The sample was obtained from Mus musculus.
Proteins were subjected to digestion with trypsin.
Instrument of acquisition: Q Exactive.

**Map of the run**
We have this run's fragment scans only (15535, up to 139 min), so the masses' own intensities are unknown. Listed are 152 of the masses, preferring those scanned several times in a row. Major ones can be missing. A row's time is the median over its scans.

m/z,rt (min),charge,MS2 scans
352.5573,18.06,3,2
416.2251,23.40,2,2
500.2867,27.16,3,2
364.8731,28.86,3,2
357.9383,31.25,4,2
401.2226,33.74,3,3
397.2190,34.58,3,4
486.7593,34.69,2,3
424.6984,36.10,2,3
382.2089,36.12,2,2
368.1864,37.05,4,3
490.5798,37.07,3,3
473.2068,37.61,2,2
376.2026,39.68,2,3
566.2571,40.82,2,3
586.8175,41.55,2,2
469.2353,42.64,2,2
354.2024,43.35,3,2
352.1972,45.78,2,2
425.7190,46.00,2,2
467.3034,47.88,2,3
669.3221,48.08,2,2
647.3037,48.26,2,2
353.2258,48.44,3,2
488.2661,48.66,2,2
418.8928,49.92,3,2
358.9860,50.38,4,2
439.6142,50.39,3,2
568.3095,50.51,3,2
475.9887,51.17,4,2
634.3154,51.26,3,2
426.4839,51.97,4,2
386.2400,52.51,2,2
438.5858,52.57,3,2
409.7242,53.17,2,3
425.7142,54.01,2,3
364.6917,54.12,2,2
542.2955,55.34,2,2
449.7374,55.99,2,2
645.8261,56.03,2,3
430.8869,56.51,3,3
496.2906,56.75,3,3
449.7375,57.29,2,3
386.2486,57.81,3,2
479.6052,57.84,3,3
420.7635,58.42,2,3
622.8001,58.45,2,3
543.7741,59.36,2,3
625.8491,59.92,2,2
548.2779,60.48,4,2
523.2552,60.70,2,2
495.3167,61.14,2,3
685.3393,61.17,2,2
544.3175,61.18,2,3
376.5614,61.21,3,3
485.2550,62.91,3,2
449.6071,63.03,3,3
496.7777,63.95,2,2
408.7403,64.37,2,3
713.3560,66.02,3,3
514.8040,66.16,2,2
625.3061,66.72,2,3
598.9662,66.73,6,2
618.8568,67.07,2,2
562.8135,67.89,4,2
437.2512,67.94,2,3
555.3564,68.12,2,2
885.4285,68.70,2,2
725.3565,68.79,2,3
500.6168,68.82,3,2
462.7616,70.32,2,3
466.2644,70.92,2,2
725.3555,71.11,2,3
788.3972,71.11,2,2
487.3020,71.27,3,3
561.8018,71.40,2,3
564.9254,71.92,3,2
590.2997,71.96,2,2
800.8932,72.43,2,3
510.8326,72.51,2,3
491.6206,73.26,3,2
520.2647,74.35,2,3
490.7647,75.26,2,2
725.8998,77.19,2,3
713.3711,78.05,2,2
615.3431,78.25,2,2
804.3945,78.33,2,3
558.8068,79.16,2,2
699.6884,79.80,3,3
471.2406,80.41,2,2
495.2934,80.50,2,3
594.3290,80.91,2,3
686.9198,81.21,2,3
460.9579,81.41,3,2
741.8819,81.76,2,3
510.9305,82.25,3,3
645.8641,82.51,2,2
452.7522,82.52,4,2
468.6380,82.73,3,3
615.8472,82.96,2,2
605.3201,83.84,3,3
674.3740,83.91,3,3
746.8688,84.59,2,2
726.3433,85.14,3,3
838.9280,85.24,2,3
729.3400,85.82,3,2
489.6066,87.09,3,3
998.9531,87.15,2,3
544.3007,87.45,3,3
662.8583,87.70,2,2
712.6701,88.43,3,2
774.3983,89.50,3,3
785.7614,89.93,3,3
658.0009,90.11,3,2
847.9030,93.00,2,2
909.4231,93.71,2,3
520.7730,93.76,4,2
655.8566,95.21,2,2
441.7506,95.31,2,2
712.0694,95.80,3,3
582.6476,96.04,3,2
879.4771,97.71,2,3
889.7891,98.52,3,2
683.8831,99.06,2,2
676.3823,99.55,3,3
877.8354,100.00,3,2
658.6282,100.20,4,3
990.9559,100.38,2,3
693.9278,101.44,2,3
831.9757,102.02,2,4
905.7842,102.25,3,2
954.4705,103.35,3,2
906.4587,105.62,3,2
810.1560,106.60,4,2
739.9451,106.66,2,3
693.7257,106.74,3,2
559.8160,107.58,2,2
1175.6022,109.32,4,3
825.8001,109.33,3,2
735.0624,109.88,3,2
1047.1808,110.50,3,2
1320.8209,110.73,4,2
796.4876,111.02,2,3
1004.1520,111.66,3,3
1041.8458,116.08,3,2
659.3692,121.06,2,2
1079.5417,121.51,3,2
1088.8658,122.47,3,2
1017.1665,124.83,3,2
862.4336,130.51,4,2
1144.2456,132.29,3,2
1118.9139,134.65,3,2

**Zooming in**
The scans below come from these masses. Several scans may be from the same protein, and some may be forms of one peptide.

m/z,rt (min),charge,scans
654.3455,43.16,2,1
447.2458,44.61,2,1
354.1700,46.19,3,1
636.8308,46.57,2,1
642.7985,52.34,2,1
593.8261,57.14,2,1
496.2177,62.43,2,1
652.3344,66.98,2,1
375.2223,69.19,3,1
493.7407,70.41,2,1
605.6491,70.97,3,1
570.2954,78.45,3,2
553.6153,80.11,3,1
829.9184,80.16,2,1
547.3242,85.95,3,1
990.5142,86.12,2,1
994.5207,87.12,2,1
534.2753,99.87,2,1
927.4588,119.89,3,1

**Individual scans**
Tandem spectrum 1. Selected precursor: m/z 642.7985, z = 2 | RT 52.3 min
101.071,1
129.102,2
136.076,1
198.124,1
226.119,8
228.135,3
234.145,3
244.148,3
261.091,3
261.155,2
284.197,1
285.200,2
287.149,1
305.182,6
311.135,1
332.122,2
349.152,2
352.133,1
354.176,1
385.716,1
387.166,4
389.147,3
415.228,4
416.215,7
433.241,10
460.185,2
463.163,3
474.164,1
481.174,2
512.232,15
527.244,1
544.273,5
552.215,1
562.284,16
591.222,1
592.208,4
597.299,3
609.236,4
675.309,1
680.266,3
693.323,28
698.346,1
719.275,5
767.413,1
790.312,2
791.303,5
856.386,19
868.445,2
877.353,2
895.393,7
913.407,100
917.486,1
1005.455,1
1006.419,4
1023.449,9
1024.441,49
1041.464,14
Rank 1: GSVQGYMEQASK
ID confidence: 0.99
Peak annotations: y8 = 913.407; y9-17 = 1024.441; y6 = 693.323; y7 = 856.386; y5 = 562.284; y9-18^2 = 512.232; y9 = 1041.464; y4 = 433.241; y9-18 = 1023.449; b3-18 = 226.119; y8-18 = 895.393; y4-17 = 416.215; y3 = 305.182; y5-18 = 544.273; y4-18 = 415.228; internal VQ = 228.135; internal MEQ = 389.147; y2 = 234.145; internal ME = 261.091; internal QGY = 349.152; internal GYME = 481.174; internal MEQA = 460.185; y1-18 = 129.102; internal YMEQ = 552.215; internal GYM = 352.133; b4-18 = 354.176; immonium Y = 136.076; y6-18 = 675.309; immonium Q = 101.071

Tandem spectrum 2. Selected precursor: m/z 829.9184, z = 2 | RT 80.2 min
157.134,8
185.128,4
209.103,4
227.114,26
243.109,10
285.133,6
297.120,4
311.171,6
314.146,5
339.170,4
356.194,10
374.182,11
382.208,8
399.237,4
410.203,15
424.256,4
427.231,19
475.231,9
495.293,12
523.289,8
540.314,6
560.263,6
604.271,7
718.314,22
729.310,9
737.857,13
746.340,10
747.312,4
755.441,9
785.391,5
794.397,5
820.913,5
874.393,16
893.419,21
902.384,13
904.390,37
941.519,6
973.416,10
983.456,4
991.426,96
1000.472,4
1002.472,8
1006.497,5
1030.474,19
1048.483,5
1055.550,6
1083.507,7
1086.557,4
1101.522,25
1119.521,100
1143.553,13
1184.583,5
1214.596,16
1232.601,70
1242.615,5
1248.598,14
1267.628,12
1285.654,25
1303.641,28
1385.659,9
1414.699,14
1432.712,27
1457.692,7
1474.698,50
Rank 1: AIGNALKSWNETFHA
ID confidence: 0.99
Peak annotations: y9 = 1119.521; y8 = 991.426; y10 = 1232.601; y13 = 1474.698; y7 = 904.390; y11 = 1303.641; b13 = 1432.712; y2 = 227.114; b12 = 1285.654; y6 = 718.314; b5 = 427.231; y10-18 = 1214.596; b5-17 = 410.203; b13-18 = 1414.699; y13^2 = 737.857; b12-18 = 1267.628; y3 = 374.182; y8-18 = 973.416; b4 = 356.194; internal GNA = 243.109; b8 = 755.441; y4 = 475.231; a2 = 157.134; b6-17 = 523.289; y13-17 = 1457.692; y5 = 604.271; b6 = 540.314; internal FH = 285.133; b9 = 941.519; y9^2 = 560.263; precursor-18^2 = 820.913; b14^2 = 785.391; y14^2 = 794.397; b2 = 185.128; b4-17 = 339.170; a5 = 399.237; y2-18 = 209.103

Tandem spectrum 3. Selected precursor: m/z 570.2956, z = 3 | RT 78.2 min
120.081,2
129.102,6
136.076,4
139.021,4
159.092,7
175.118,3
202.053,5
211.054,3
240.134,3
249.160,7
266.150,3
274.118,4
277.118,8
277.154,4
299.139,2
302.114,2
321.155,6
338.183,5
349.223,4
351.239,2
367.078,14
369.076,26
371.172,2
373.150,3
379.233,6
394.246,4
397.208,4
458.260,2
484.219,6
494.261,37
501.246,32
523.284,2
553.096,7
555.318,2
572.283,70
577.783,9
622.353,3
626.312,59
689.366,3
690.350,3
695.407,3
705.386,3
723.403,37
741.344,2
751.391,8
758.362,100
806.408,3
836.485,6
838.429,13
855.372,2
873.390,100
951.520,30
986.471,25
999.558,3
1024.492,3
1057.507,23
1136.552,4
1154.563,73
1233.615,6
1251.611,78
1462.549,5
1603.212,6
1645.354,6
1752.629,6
Rank 1: LSEKPPAIDWAYYR
ID confidence: 0.99
Peak annotations: y5 = 758.362; y6 = 873.390; y10 = 1251.611; y9 = 1154.563; y4 = 572.283; y10^2 = 626.312; internal PPAID = 494.261; b7 = 723.403; y3 = 501.246; b9 = 951.520; y7 = 986.471; y8 = 1057.507; y9^2 = 577.783; immonium W = 159.092; y3-17 = 484.219; internal PPAI = 379.233; b8 = 836.485; y2-17 = 321.155; y10-18 = 1233.615; y2 = 338.183; immonium Y = 136.076; internal KPPA = 394.246; internal PAID = 397.208; y9-18 = 1136.552; internal DW-28 = 274.118; y1 = 175.118; b7-18 = 705.386; internal PPA = 266.150; internal DWA = 373.150; y11^2 = 690.350; a7 = 695.407; y5-17 = 741.344; y5-17^2 = 371.172; y6-18 = 855.372; internal DW = 302.114; b5 = 555.318; b4 = 458.260

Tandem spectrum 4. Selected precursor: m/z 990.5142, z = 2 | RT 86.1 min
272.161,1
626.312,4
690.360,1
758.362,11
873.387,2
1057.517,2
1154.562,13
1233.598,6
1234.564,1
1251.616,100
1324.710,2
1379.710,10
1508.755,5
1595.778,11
Against scan 3, this peptide measures about 271.15 Da heavier. The peaks in common include that scan's y5, y6, y8, y9, y10, y10^2 and y11^2.
Rank 1: LASLSEKPPAIDWAYYR
ID confidence: 0.99
Peak annotations: y10 = 1251.616; y9 = 1154.562; y5 = 758.362; y13 = 1595.778; y11 = 1379.710; y10-18 = 1233.598; y12 = 1508.755; y10^2 = 626.312; y8 = 1057.517; y6 = 873.387; b3 = 272.161; y11^2 = 690.360

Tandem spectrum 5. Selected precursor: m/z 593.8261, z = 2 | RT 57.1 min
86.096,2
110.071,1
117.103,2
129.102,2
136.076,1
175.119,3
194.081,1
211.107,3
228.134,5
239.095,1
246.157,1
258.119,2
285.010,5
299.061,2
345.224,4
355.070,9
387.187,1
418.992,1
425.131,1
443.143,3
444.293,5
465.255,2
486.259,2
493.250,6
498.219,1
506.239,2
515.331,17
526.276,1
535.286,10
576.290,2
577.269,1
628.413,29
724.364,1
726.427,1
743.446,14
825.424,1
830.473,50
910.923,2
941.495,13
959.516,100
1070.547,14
Rank 1: VQESDIAVVAR
ID confidence: 0.99
Peak annotations: y9 = 959.516; y8 = 830.473; y6 = 628.413; y5 = 515.331; y7 = 743.446; y10-17 = 1070.547; b9 = 941.495; y10-18^2 = 535.286; b2 = 228.134; y4 = 444.293; y3 = 345.224; b2-17 = 211.107; y1 = 175.119; immonium L/I = 86.096; y2 = 246.157; internal SDIA = 387.187

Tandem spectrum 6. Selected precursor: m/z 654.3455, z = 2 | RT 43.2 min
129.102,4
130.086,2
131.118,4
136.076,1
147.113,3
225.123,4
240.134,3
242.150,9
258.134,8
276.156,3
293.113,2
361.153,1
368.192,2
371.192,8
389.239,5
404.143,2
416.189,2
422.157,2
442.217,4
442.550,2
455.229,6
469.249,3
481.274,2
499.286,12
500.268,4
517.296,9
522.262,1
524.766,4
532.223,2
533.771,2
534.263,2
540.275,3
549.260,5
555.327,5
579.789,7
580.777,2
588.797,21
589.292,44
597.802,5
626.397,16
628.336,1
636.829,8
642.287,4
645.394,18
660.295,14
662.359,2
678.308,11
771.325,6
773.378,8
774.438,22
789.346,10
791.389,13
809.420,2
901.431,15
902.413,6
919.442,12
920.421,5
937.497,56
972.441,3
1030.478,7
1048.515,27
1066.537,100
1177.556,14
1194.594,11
Rank 1: IQEYEKQLEK
ID confidence: 0.99
Peak annotations: y8 = 1066.537; y7 = 937.497; y9-17^2 = 589.292; y8-18 = 1048.515; y6 = 774.438; y9-18^2 = 588.797; y5 = 645.394; b7-18 = 901.431; y9-17 = 1177.556; b6 = 791.389; b7 = 919.442; y4-18 = 499.286; y9 = 1194.594; b2 = 242.150; y4 = 517.296; b3 = 371.192; b6-18 = 773.378; b7-17 = 902.413; y3 = 389.239; y9^2 = 597.802; y1-18 = 129.102; y8-18^2 = 524.766; y4-17 = 500.268; b2-17 = 225.123; y7^2 = 469.249; y1 = 147.113; y2 = 276.156; internal EYE = 422.157; b4 = 534.263; internal EYE-18 = 404.143; internal EY = 293.113; y8^2 = 533.771; y1-17 = 130.086; immonium Y = 136.076

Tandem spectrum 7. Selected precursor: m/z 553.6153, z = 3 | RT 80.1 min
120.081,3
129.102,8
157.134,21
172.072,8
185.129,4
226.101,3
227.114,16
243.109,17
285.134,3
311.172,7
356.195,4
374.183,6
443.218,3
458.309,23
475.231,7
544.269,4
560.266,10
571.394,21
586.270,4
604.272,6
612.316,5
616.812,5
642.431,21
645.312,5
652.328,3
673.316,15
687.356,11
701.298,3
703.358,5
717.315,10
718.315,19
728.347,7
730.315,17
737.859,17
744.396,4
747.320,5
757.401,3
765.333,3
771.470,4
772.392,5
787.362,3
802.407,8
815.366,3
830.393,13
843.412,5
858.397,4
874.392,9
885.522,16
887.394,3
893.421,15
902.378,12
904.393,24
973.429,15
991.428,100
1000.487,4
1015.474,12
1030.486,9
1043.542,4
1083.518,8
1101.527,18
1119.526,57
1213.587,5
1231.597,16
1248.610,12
Same neutral mass as scan 2, at another charge and at about the same time. Shared peaks include that scan's y4, y5, y6, y7, y8, y9, y9^2 and y13^2.
Rank 1: AIGNALKSWNETFHA
ID confidence: 0.99
Peak annotations: y8 = 991.428; y9 = 1119.526; y7 = 904.393; a2 = 157.134; y6 = 718.315; internal GNA = 243.109; y13^2 = 737.859; y2 = 227.114; y9^2 = 560.266; internal GN = 172.072; y4 = 475.231; y3 = 374.183; y5 = 604.272; y10^2 = 616.812; b2 = 185.129; b4 = 356.195; internal FH = 285.134; immonium F = 120.081; y11^2 = 652.328

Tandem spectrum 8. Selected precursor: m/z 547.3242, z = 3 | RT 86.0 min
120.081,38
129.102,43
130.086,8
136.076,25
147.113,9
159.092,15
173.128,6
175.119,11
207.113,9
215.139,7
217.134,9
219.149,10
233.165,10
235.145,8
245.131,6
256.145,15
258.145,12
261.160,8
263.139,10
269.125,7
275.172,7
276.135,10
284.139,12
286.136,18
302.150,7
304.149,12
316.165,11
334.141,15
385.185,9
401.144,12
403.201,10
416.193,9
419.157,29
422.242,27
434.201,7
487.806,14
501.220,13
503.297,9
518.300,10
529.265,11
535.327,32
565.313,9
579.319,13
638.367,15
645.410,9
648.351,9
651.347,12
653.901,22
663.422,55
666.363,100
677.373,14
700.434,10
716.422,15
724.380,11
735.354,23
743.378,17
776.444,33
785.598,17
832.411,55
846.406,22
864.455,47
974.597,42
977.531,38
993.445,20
Rank 1: YGIKGFPTIKIFQK
ID confidence: 0.99
Peak annotations: b6 = 666.363; y5 = 663.422; b8 = 864.455; y1-18 = 129.102; y8 = 974.597; immonium F = 120.081; y4 = 535.327; y3 = 422.242; immonium Y = 136.076; y11^2 = 653.901; a6 = 638.367; y8^2 = 487.806; y2-17 = 258.145; b3-18 = 316.165; internal IF-28 = 233.165; internal FQ = 276.135; internal GFPT = 403.201; y4-17 = 518.300; internal FP-28 = 217.134; y1 = 147.113; b6-18 = 648.351; internal IF = 261.160; y1-17 = 130.086; y2 = 275.172; internal GFP = 302.150; internal TI = 215.139; internal FP = 245.131

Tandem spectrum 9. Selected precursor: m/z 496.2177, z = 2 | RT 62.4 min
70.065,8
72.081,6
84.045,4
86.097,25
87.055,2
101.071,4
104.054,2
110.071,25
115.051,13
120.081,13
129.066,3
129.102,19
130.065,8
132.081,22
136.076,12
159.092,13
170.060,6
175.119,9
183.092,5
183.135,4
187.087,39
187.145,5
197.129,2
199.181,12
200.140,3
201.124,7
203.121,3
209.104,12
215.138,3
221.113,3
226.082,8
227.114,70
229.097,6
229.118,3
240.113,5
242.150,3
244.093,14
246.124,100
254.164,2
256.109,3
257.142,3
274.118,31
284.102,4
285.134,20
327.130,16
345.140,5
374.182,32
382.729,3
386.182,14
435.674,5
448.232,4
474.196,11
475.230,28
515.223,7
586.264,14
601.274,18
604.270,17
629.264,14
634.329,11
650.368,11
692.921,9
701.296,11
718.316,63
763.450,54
Compared with scan 2, the neutral mass is about 667.40 Da lighter. Shared peaks include scan 2's y2, y3, y4, y5 and y6. Moved by the same mass: that scan's b9 to 274.118 (b2 here).
Rank 1: SWNETFHA
ID confidence: 0.99
Peak annotations: a2 = 246.124; y2 = 227.114; y6 = 718.316; y3 = 374.182; b2 = 274.118; y4 = 475.230; immonium H = 110.071; internal FH = 285.134; y5 = 604.270; internal NET-18 = 327.130; internal NE = 244.093; internal TFH = 386.182; y5-18 = 586.264; immonium W = 159.092; immonium F = 120.081; y2-18 = 209.104; internal NE-18 = 226.082; internal ETFH = 515.223; internal NET = 345.140; immonium E-18 = 84.045; internal FH-28 = 257.142; b2-18 = 256.109; immonium N = 87.055

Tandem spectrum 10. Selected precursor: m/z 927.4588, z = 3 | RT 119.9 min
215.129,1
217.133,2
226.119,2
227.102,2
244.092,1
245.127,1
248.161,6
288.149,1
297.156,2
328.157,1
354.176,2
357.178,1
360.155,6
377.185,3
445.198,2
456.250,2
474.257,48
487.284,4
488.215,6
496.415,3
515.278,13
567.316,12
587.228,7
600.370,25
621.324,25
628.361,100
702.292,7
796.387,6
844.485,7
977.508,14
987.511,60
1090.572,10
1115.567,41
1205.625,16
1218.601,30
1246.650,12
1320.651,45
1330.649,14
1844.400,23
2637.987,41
Rank 1: MRNIIPFDQMTIDDLNEIFPETK
ID confidence: 0.99
Peak annotations: b5 = 628.361; b8 = 987.511; y4 = 474.257; b9 = 1115.567; y5 = 621.324; a5 = 600.370; b4 = 515.278; y9 = 1090.572; internal PFDQ = 488.215; y2 = 248.161; internal PFD = 360.155; a4 = 487.284; y4-18 = 456.250; internal PE = 227.102; internal PF-28 = 217.133; internal LNE = 357.178; internal PF = 245.127; internal DQ = 244.092; b2 = 288.149

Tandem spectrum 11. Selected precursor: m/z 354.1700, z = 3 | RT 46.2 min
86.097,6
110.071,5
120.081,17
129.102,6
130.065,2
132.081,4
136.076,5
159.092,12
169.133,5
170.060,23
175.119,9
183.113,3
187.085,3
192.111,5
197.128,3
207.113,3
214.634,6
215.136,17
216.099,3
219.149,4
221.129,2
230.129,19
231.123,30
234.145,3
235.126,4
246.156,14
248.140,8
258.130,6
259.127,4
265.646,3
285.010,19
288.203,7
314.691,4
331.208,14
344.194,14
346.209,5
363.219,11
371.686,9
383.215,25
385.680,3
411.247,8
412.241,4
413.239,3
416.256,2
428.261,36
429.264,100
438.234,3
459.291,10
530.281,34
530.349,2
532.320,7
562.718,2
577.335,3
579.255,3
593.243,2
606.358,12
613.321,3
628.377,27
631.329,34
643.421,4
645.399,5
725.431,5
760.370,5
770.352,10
Rank 1: WNETFHAR
ID confidence: 0.99
Peak annotations: y5 = 631.329; y4 = 530.281; y3 = 383.215; immonium F = 120.081; y2 = 246.156; immonium W = 159.092; y6-18^2 = 371.686; y1 = 175.119; immonium H = 110.071; y3^2 = 192.111; y6 = 760.370; y4^2 = 265.646; y5-18 = 613.321

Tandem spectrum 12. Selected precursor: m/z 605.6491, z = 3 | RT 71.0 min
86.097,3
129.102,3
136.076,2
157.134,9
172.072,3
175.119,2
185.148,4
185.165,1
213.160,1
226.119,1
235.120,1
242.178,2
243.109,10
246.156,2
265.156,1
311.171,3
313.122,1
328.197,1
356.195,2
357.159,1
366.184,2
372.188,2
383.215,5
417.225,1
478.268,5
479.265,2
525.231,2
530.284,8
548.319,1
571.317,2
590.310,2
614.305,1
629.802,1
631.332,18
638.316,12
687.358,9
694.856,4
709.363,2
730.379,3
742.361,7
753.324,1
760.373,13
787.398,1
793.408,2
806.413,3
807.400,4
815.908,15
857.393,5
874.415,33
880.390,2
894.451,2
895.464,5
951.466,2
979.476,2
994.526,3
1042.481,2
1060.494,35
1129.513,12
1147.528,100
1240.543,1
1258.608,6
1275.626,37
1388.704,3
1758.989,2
Compared with scan 7, the neutral mass is about 156.10 Da heavier. Recurring here: scan 7's b4. Shifted by that mass: scan 7's y2 to 383.215 (y3 here), y3 to 530.284 (y4 here), y4 to 631.332 (y5 here), y5 to 760.373 (y6 here), y6 to 874.415 (y7 here).
Rank 1: AIGNALKSWNETFHAR
ID confidence: 0.99
Peak annotations: y9 = 1147.528; y10 = 1275.626; y8 = 1060.494; y7 = 874.415; y5 = 631.332; y14^2 = 815.908; y6 = 760.373; y10^2 = 638.316; y9-18 = 1129.513; internal GNA = 243.109; a2 = 157.134; y4 = 530.284; y6-18 = 742.361; y10-17 = 1258.608; y3 = 383.215; y7-17 = 857.393; y11^2 = 694.856; y14-17^2 = 807.400; y12^2 = 730.379; internal GN = 172.072; y11 = 1388.704; immonium L/I = 86.097; b4 = 356.195; y8-18 = 1042.481; y2 = 246.156; y1 = 175.119; a4 = 328.197; y5-17 = 614.305; y10-17^2 = 629.802; y13^2 = 787.398

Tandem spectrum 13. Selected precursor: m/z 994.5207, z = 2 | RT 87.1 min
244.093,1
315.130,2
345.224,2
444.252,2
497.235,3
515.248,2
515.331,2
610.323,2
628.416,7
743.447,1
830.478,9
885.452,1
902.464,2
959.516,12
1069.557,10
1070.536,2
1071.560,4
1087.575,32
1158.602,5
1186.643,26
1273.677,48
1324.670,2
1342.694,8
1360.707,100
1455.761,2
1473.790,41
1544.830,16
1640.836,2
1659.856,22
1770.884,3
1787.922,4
Against scan 5, the neutral mass is about 801.39 Da heavier. Shared peaks include that scan's y3, y5, y6, y7, y8 and y9.
Rank 1: TVQDALSSVQESDIAVVAR
ID confidence: 0.99
Peak annotations: y13 = 1360.707; y12 = 1273.677; y14 = 1473.790; y10 = 1087.575; y11 = 1186.643; y16 = 1659.856; y15 = 1544.830; y9 = 959.516; y10-18 = 1069.557; y8 = 830.478; y13-18 = 1342.694; y6 = 628.416; y17 = 1787.922; b5-18 = 497.235; y17-17 = 1770.884; internal QDA = 315.130; b5 = 515.248; y5 = 515.331; y3 = 345.224; b6-18 = 610.323; internal QD = 244.093; y17-18^2 = 885.452; y7 = 743.447

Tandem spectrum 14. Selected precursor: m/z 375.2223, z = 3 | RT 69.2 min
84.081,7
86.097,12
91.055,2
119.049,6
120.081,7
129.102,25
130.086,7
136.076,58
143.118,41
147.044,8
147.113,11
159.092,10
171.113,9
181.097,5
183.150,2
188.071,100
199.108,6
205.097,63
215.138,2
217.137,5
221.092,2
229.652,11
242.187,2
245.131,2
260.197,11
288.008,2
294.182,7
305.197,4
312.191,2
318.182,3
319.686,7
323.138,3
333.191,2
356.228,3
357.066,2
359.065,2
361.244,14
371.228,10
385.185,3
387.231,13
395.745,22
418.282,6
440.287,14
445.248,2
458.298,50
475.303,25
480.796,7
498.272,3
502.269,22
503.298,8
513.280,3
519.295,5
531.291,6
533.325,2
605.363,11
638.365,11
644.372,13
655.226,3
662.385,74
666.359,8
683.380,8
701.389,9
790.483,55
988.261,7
Against scan 8, this peptide measures about 516.31 Da lighter. The peaks in common include that scan's b6 and y1. Shifted by that mass, divided by the ion's charge: that scan's y8 to 458.298 (y4 here), y8^2 to 229.652 (y4^2 here), y11^2 to 395.745 (y7^2 here).
Rank 1: YGIKGFPTIK
ID confidence: 0.99
Peak annotations: y6 = 662.385; internal GF = 205.097; immonium Y = 136.076; y7 = 790.483; y4 = 458.298; internal GI-28 = 143.118; y1-18 = 129.102; b5-17 = 502.269; y7^2 = 395.745; y4-18 = 440.287; y3 = 361.244; y7-17^2 = 387.231; y6-18 = 644.372; immonium L/I = 86.097; y4^2 = 229.652; a6 = 638.365; y1 = 147.113; y2 = 260.197; y5 = 605.363; internal GI = 171.113; b6 = 666.359; y9^2 = 480.796; immonium F = 120.081; y5-18^2 = 294.182; immonium K-17 = 84.081; y1-17 = 130.086; internal PT = 199.108; internal PT-18 = 181.097; b5 = 519.295; internal GIKG = 356.228; internal PTI = 312.191; b2 = 221.092; internal TI = 215.138; b4-17 = 445.248; internal KGF = 333.191; y2-18 = 242.187; internal FP = 245.131

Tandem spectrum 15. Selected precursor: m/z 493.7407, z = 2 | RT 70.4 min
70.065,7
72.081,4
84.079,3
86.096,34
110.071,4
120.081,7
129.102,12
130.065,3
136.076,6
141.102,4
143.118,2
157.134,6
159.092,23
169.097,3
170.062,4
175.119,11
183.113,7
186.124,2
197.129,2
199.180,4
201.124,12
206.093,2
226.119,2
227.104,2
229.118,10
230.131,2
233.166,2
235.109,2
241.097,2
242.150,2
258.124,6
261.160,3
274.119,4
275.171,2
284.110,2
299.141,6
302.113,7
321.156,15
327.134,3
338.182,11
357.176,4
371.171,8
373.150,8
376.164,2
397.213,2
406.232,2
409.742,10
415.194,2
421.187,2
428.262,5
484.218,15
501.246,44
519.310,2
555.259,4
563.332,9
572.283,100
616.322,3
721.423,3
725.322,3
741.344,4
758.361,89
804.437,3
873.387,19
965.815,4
Relative to scan 3, the neutral mass is about 722.40 Da lighter. The peaks in common include scan 3's y1, y2, y3, y4, y5 and y6. Moved by the same mass: that scan's b9 to 229.118 (b2 here).
Rank 1: IDWAYYR
ID confidence: 0.99
Peak annotations: y4 = 572.283; y5 = 758.361; y3 = 501.246; immonium L/I = 86.096; immonium W = 159.092; y6 = 873.387; y2-17 = 321.156; y3-17 = 484.218; a2 = 201.124; y1 = 175.119; y2 = 338.182; b2 = 229.118; internal DWA = 373.150; y5-17^2 = 371.171; internal DW = 302.113; immonium Y = 136.076; internal YY-28 = 299.141; internal WA = 258.124; y4-17 = 555.259; internal DW-28 = 274.119; internal YY = 327.134; internal AY = 235.109; internal WAY = 421.187; internal WA-28 = 230.131; b3 = 415.194

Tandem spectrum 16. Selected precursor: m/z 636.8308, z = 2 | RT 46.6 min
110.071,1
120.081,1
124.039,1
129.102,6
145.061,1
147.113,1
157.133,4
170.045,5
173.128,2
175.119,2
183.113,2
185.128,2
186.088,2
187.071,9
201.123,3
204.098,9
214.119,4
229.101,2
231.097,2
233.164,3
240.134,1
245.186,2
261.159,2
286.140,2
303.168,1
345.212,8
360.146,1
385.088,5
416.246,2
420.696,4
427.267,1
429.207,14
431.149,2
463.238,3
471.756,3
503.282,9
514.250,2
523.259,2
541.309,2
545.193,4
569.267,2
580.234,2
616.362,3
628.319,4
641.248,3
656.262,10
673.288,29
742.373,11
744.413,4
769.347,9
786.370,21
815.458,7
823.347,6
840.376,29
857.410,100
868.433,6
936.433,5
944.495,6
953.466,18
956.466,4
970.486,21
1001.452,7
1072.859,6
Rank 1: ALKNNSNDIVNA
ID confidence: 0.99
Peak annotations: b8 = 857.410; b8-17 = 840.376; b9 = 970.486; b9-17 = 953.466; b8^2 = 429.207; b7 = 742.373; y2 = 204.098; y2-17 = 187.071; internal VN = 214.119; a2 = 157.133; precursor-17^2 = 628.319; b8-17^2 = 420.696; y4 = 416.246; b5 = 541.309; y3-17 = 286.140; y2-18 = 186.088; internal NSND = 431.149; b2 = 185.128; y5-17 = 514.250; b4 = 427.267; y3 = 303.168

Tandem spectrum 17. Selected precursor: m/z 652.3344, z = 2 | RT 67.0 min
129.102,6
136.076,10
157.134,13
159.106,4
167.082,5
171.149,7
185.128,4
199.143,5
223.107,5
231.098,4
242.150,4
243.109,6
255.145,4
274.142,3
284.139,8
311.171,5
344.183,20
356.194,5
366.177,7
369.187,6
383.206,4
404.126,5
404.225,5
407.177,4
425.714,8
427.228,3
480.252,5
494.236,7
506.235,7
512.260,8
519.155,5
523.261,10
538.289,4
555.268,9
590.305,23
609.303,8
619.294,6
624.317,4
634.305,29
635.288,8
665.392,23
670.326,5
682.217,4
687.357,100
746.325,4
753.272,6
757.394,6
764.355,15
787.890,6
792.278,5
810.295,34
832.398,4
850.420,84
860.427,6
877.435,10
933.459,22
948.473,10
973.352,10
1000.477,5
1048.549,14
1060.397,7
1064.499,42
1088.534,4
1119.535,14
Relative to scan 2, the neutral mass is about 355.17 Da lighter. Recurring here: scan 2's b2, b4 and b5. Shifted by that mass: that scan's y9 to 764.355 (y6 here), y10 to 877.435 (y7 here), y11 to 948.473 (y8 here), y13 to 1119.535 (y10 here).
Rank 1: AIGNALKSWNET
ID confidence: 0.65
Peak annotations: y6 = 764.355; y10 = 1119.535; a2 = 157.134; y8 = 948.473; y7 = 877.435; y7-17 = 860.427; b4 = 356.194; y2-18 = 231.098; b2 = 185.128; b3 = 242.150; b5 = 427.228

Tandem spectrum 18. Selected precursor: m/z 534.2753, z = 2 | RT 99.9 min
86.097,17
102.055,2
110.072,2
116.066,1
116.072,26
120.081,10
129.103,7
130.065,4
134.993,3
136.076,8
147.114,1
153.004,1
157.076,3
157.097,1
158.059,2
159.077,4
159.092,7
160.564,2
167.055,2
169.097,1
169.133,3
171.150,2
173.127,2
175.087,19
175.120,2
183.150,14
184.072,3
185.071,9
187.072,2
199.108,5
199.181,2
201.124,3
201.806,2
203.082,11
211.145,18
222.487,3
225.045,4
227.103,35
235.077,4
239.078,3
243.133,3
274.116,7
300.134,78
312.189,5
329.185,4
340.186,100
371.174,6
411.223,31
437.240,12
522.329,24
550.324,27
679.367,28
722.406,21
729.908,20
Rank 1: none found

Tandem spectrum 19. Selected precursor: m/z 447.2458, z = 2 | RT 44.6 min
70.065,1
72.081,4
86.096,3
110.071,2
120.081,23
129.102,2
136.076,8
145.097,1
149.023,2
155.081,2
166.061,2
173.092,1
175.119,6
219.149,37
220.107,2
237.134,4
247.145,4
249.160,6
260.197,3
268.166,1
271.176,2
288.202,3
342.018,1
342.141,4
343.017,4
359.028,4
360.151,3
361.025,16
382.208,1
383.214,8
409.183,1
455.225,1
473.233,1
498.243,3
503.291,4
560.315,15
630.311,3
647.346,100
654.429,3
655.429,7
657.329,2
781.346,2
Rank 1: FVSGSQLR
ID confidence: 0.99
Peak annotations: y6 = 647.346; a2 = 219.149; immonium F = 120.081; y5 = 560.315; y1 = 175.119; b2 = 247.145; y4 = 503.291; immonium V = 72.081; y2 = 288.202; immonium L/I = 86.096; internal SGSQ = 360.151; y2-17 = 271.176

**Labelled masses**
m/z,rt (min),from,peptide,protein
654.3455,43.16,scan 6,IQEYEKQLEK,Atp5pd
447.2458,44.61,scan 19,FVSGSQLR,Atp5pd
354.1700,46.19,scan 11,WNETFHAR,Atp5pd
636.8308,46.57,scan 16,ALKNNSNDIVNA,Naca
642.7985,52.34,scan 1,GSVQGYMEQASK,Apoc3
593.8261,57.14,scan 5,VQESDIAVVAR,Apoc3
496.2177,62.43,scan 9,SWNETFHA,Atp5pd
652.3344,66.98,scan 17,AIGNALKSWNET (uncertain),"Atp5pd, if the peptide is right"
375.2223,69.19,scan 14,YGIKGFPTIK,Pdia6
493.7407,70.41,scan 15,IDWAYYR,Atp5pd
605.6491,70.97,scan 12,AIGNALKSWNETFHAR,Atp5pd
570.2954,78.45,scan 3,LSEKPPAIDWAYYR,Atp5pd
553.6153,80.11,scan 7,AIGNALKSWNETFHA,Atp5pd
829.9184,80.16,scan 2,AIGNALKSWNETFHA,Atp5pd
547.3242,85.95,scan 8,YGIKGFPTIKIFQK,Pdia6
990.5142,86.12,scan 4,LASLSEKPPAIDWAYYR,Atp5pd
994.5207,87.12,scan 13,TVQDALSSVQESDIAVVAR,Apoc3
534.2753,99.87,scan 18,unlabelled,-
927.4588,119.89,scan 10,MRNIIPFDQMTIDDLNEIFPETK,Atp5pd

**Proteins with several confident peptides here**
- Scans 1, 5 and 13: 3 peptides of Apolipoprotein C-III (Apoc3, P33622). These scans cover residues 30-60 of its 99 residues.
- Scans 2, 3, 4, 6, 7, 9, 10, 11, 12, 15 and 19: 10 peptides of ATP synthase peripheral stalk subunit d, mitochondrial (Atp5pd, Q9DCX2). These scans cover residues 26-58 and 104-144 of its 161 residues. Scan 17 may belong here too.
- Scans 8 and 14: 2 peptides of Protein disulfide-isomerase A6 (Pdia6, Q922R8). These scans cover residues 232-245 of its 440 residues.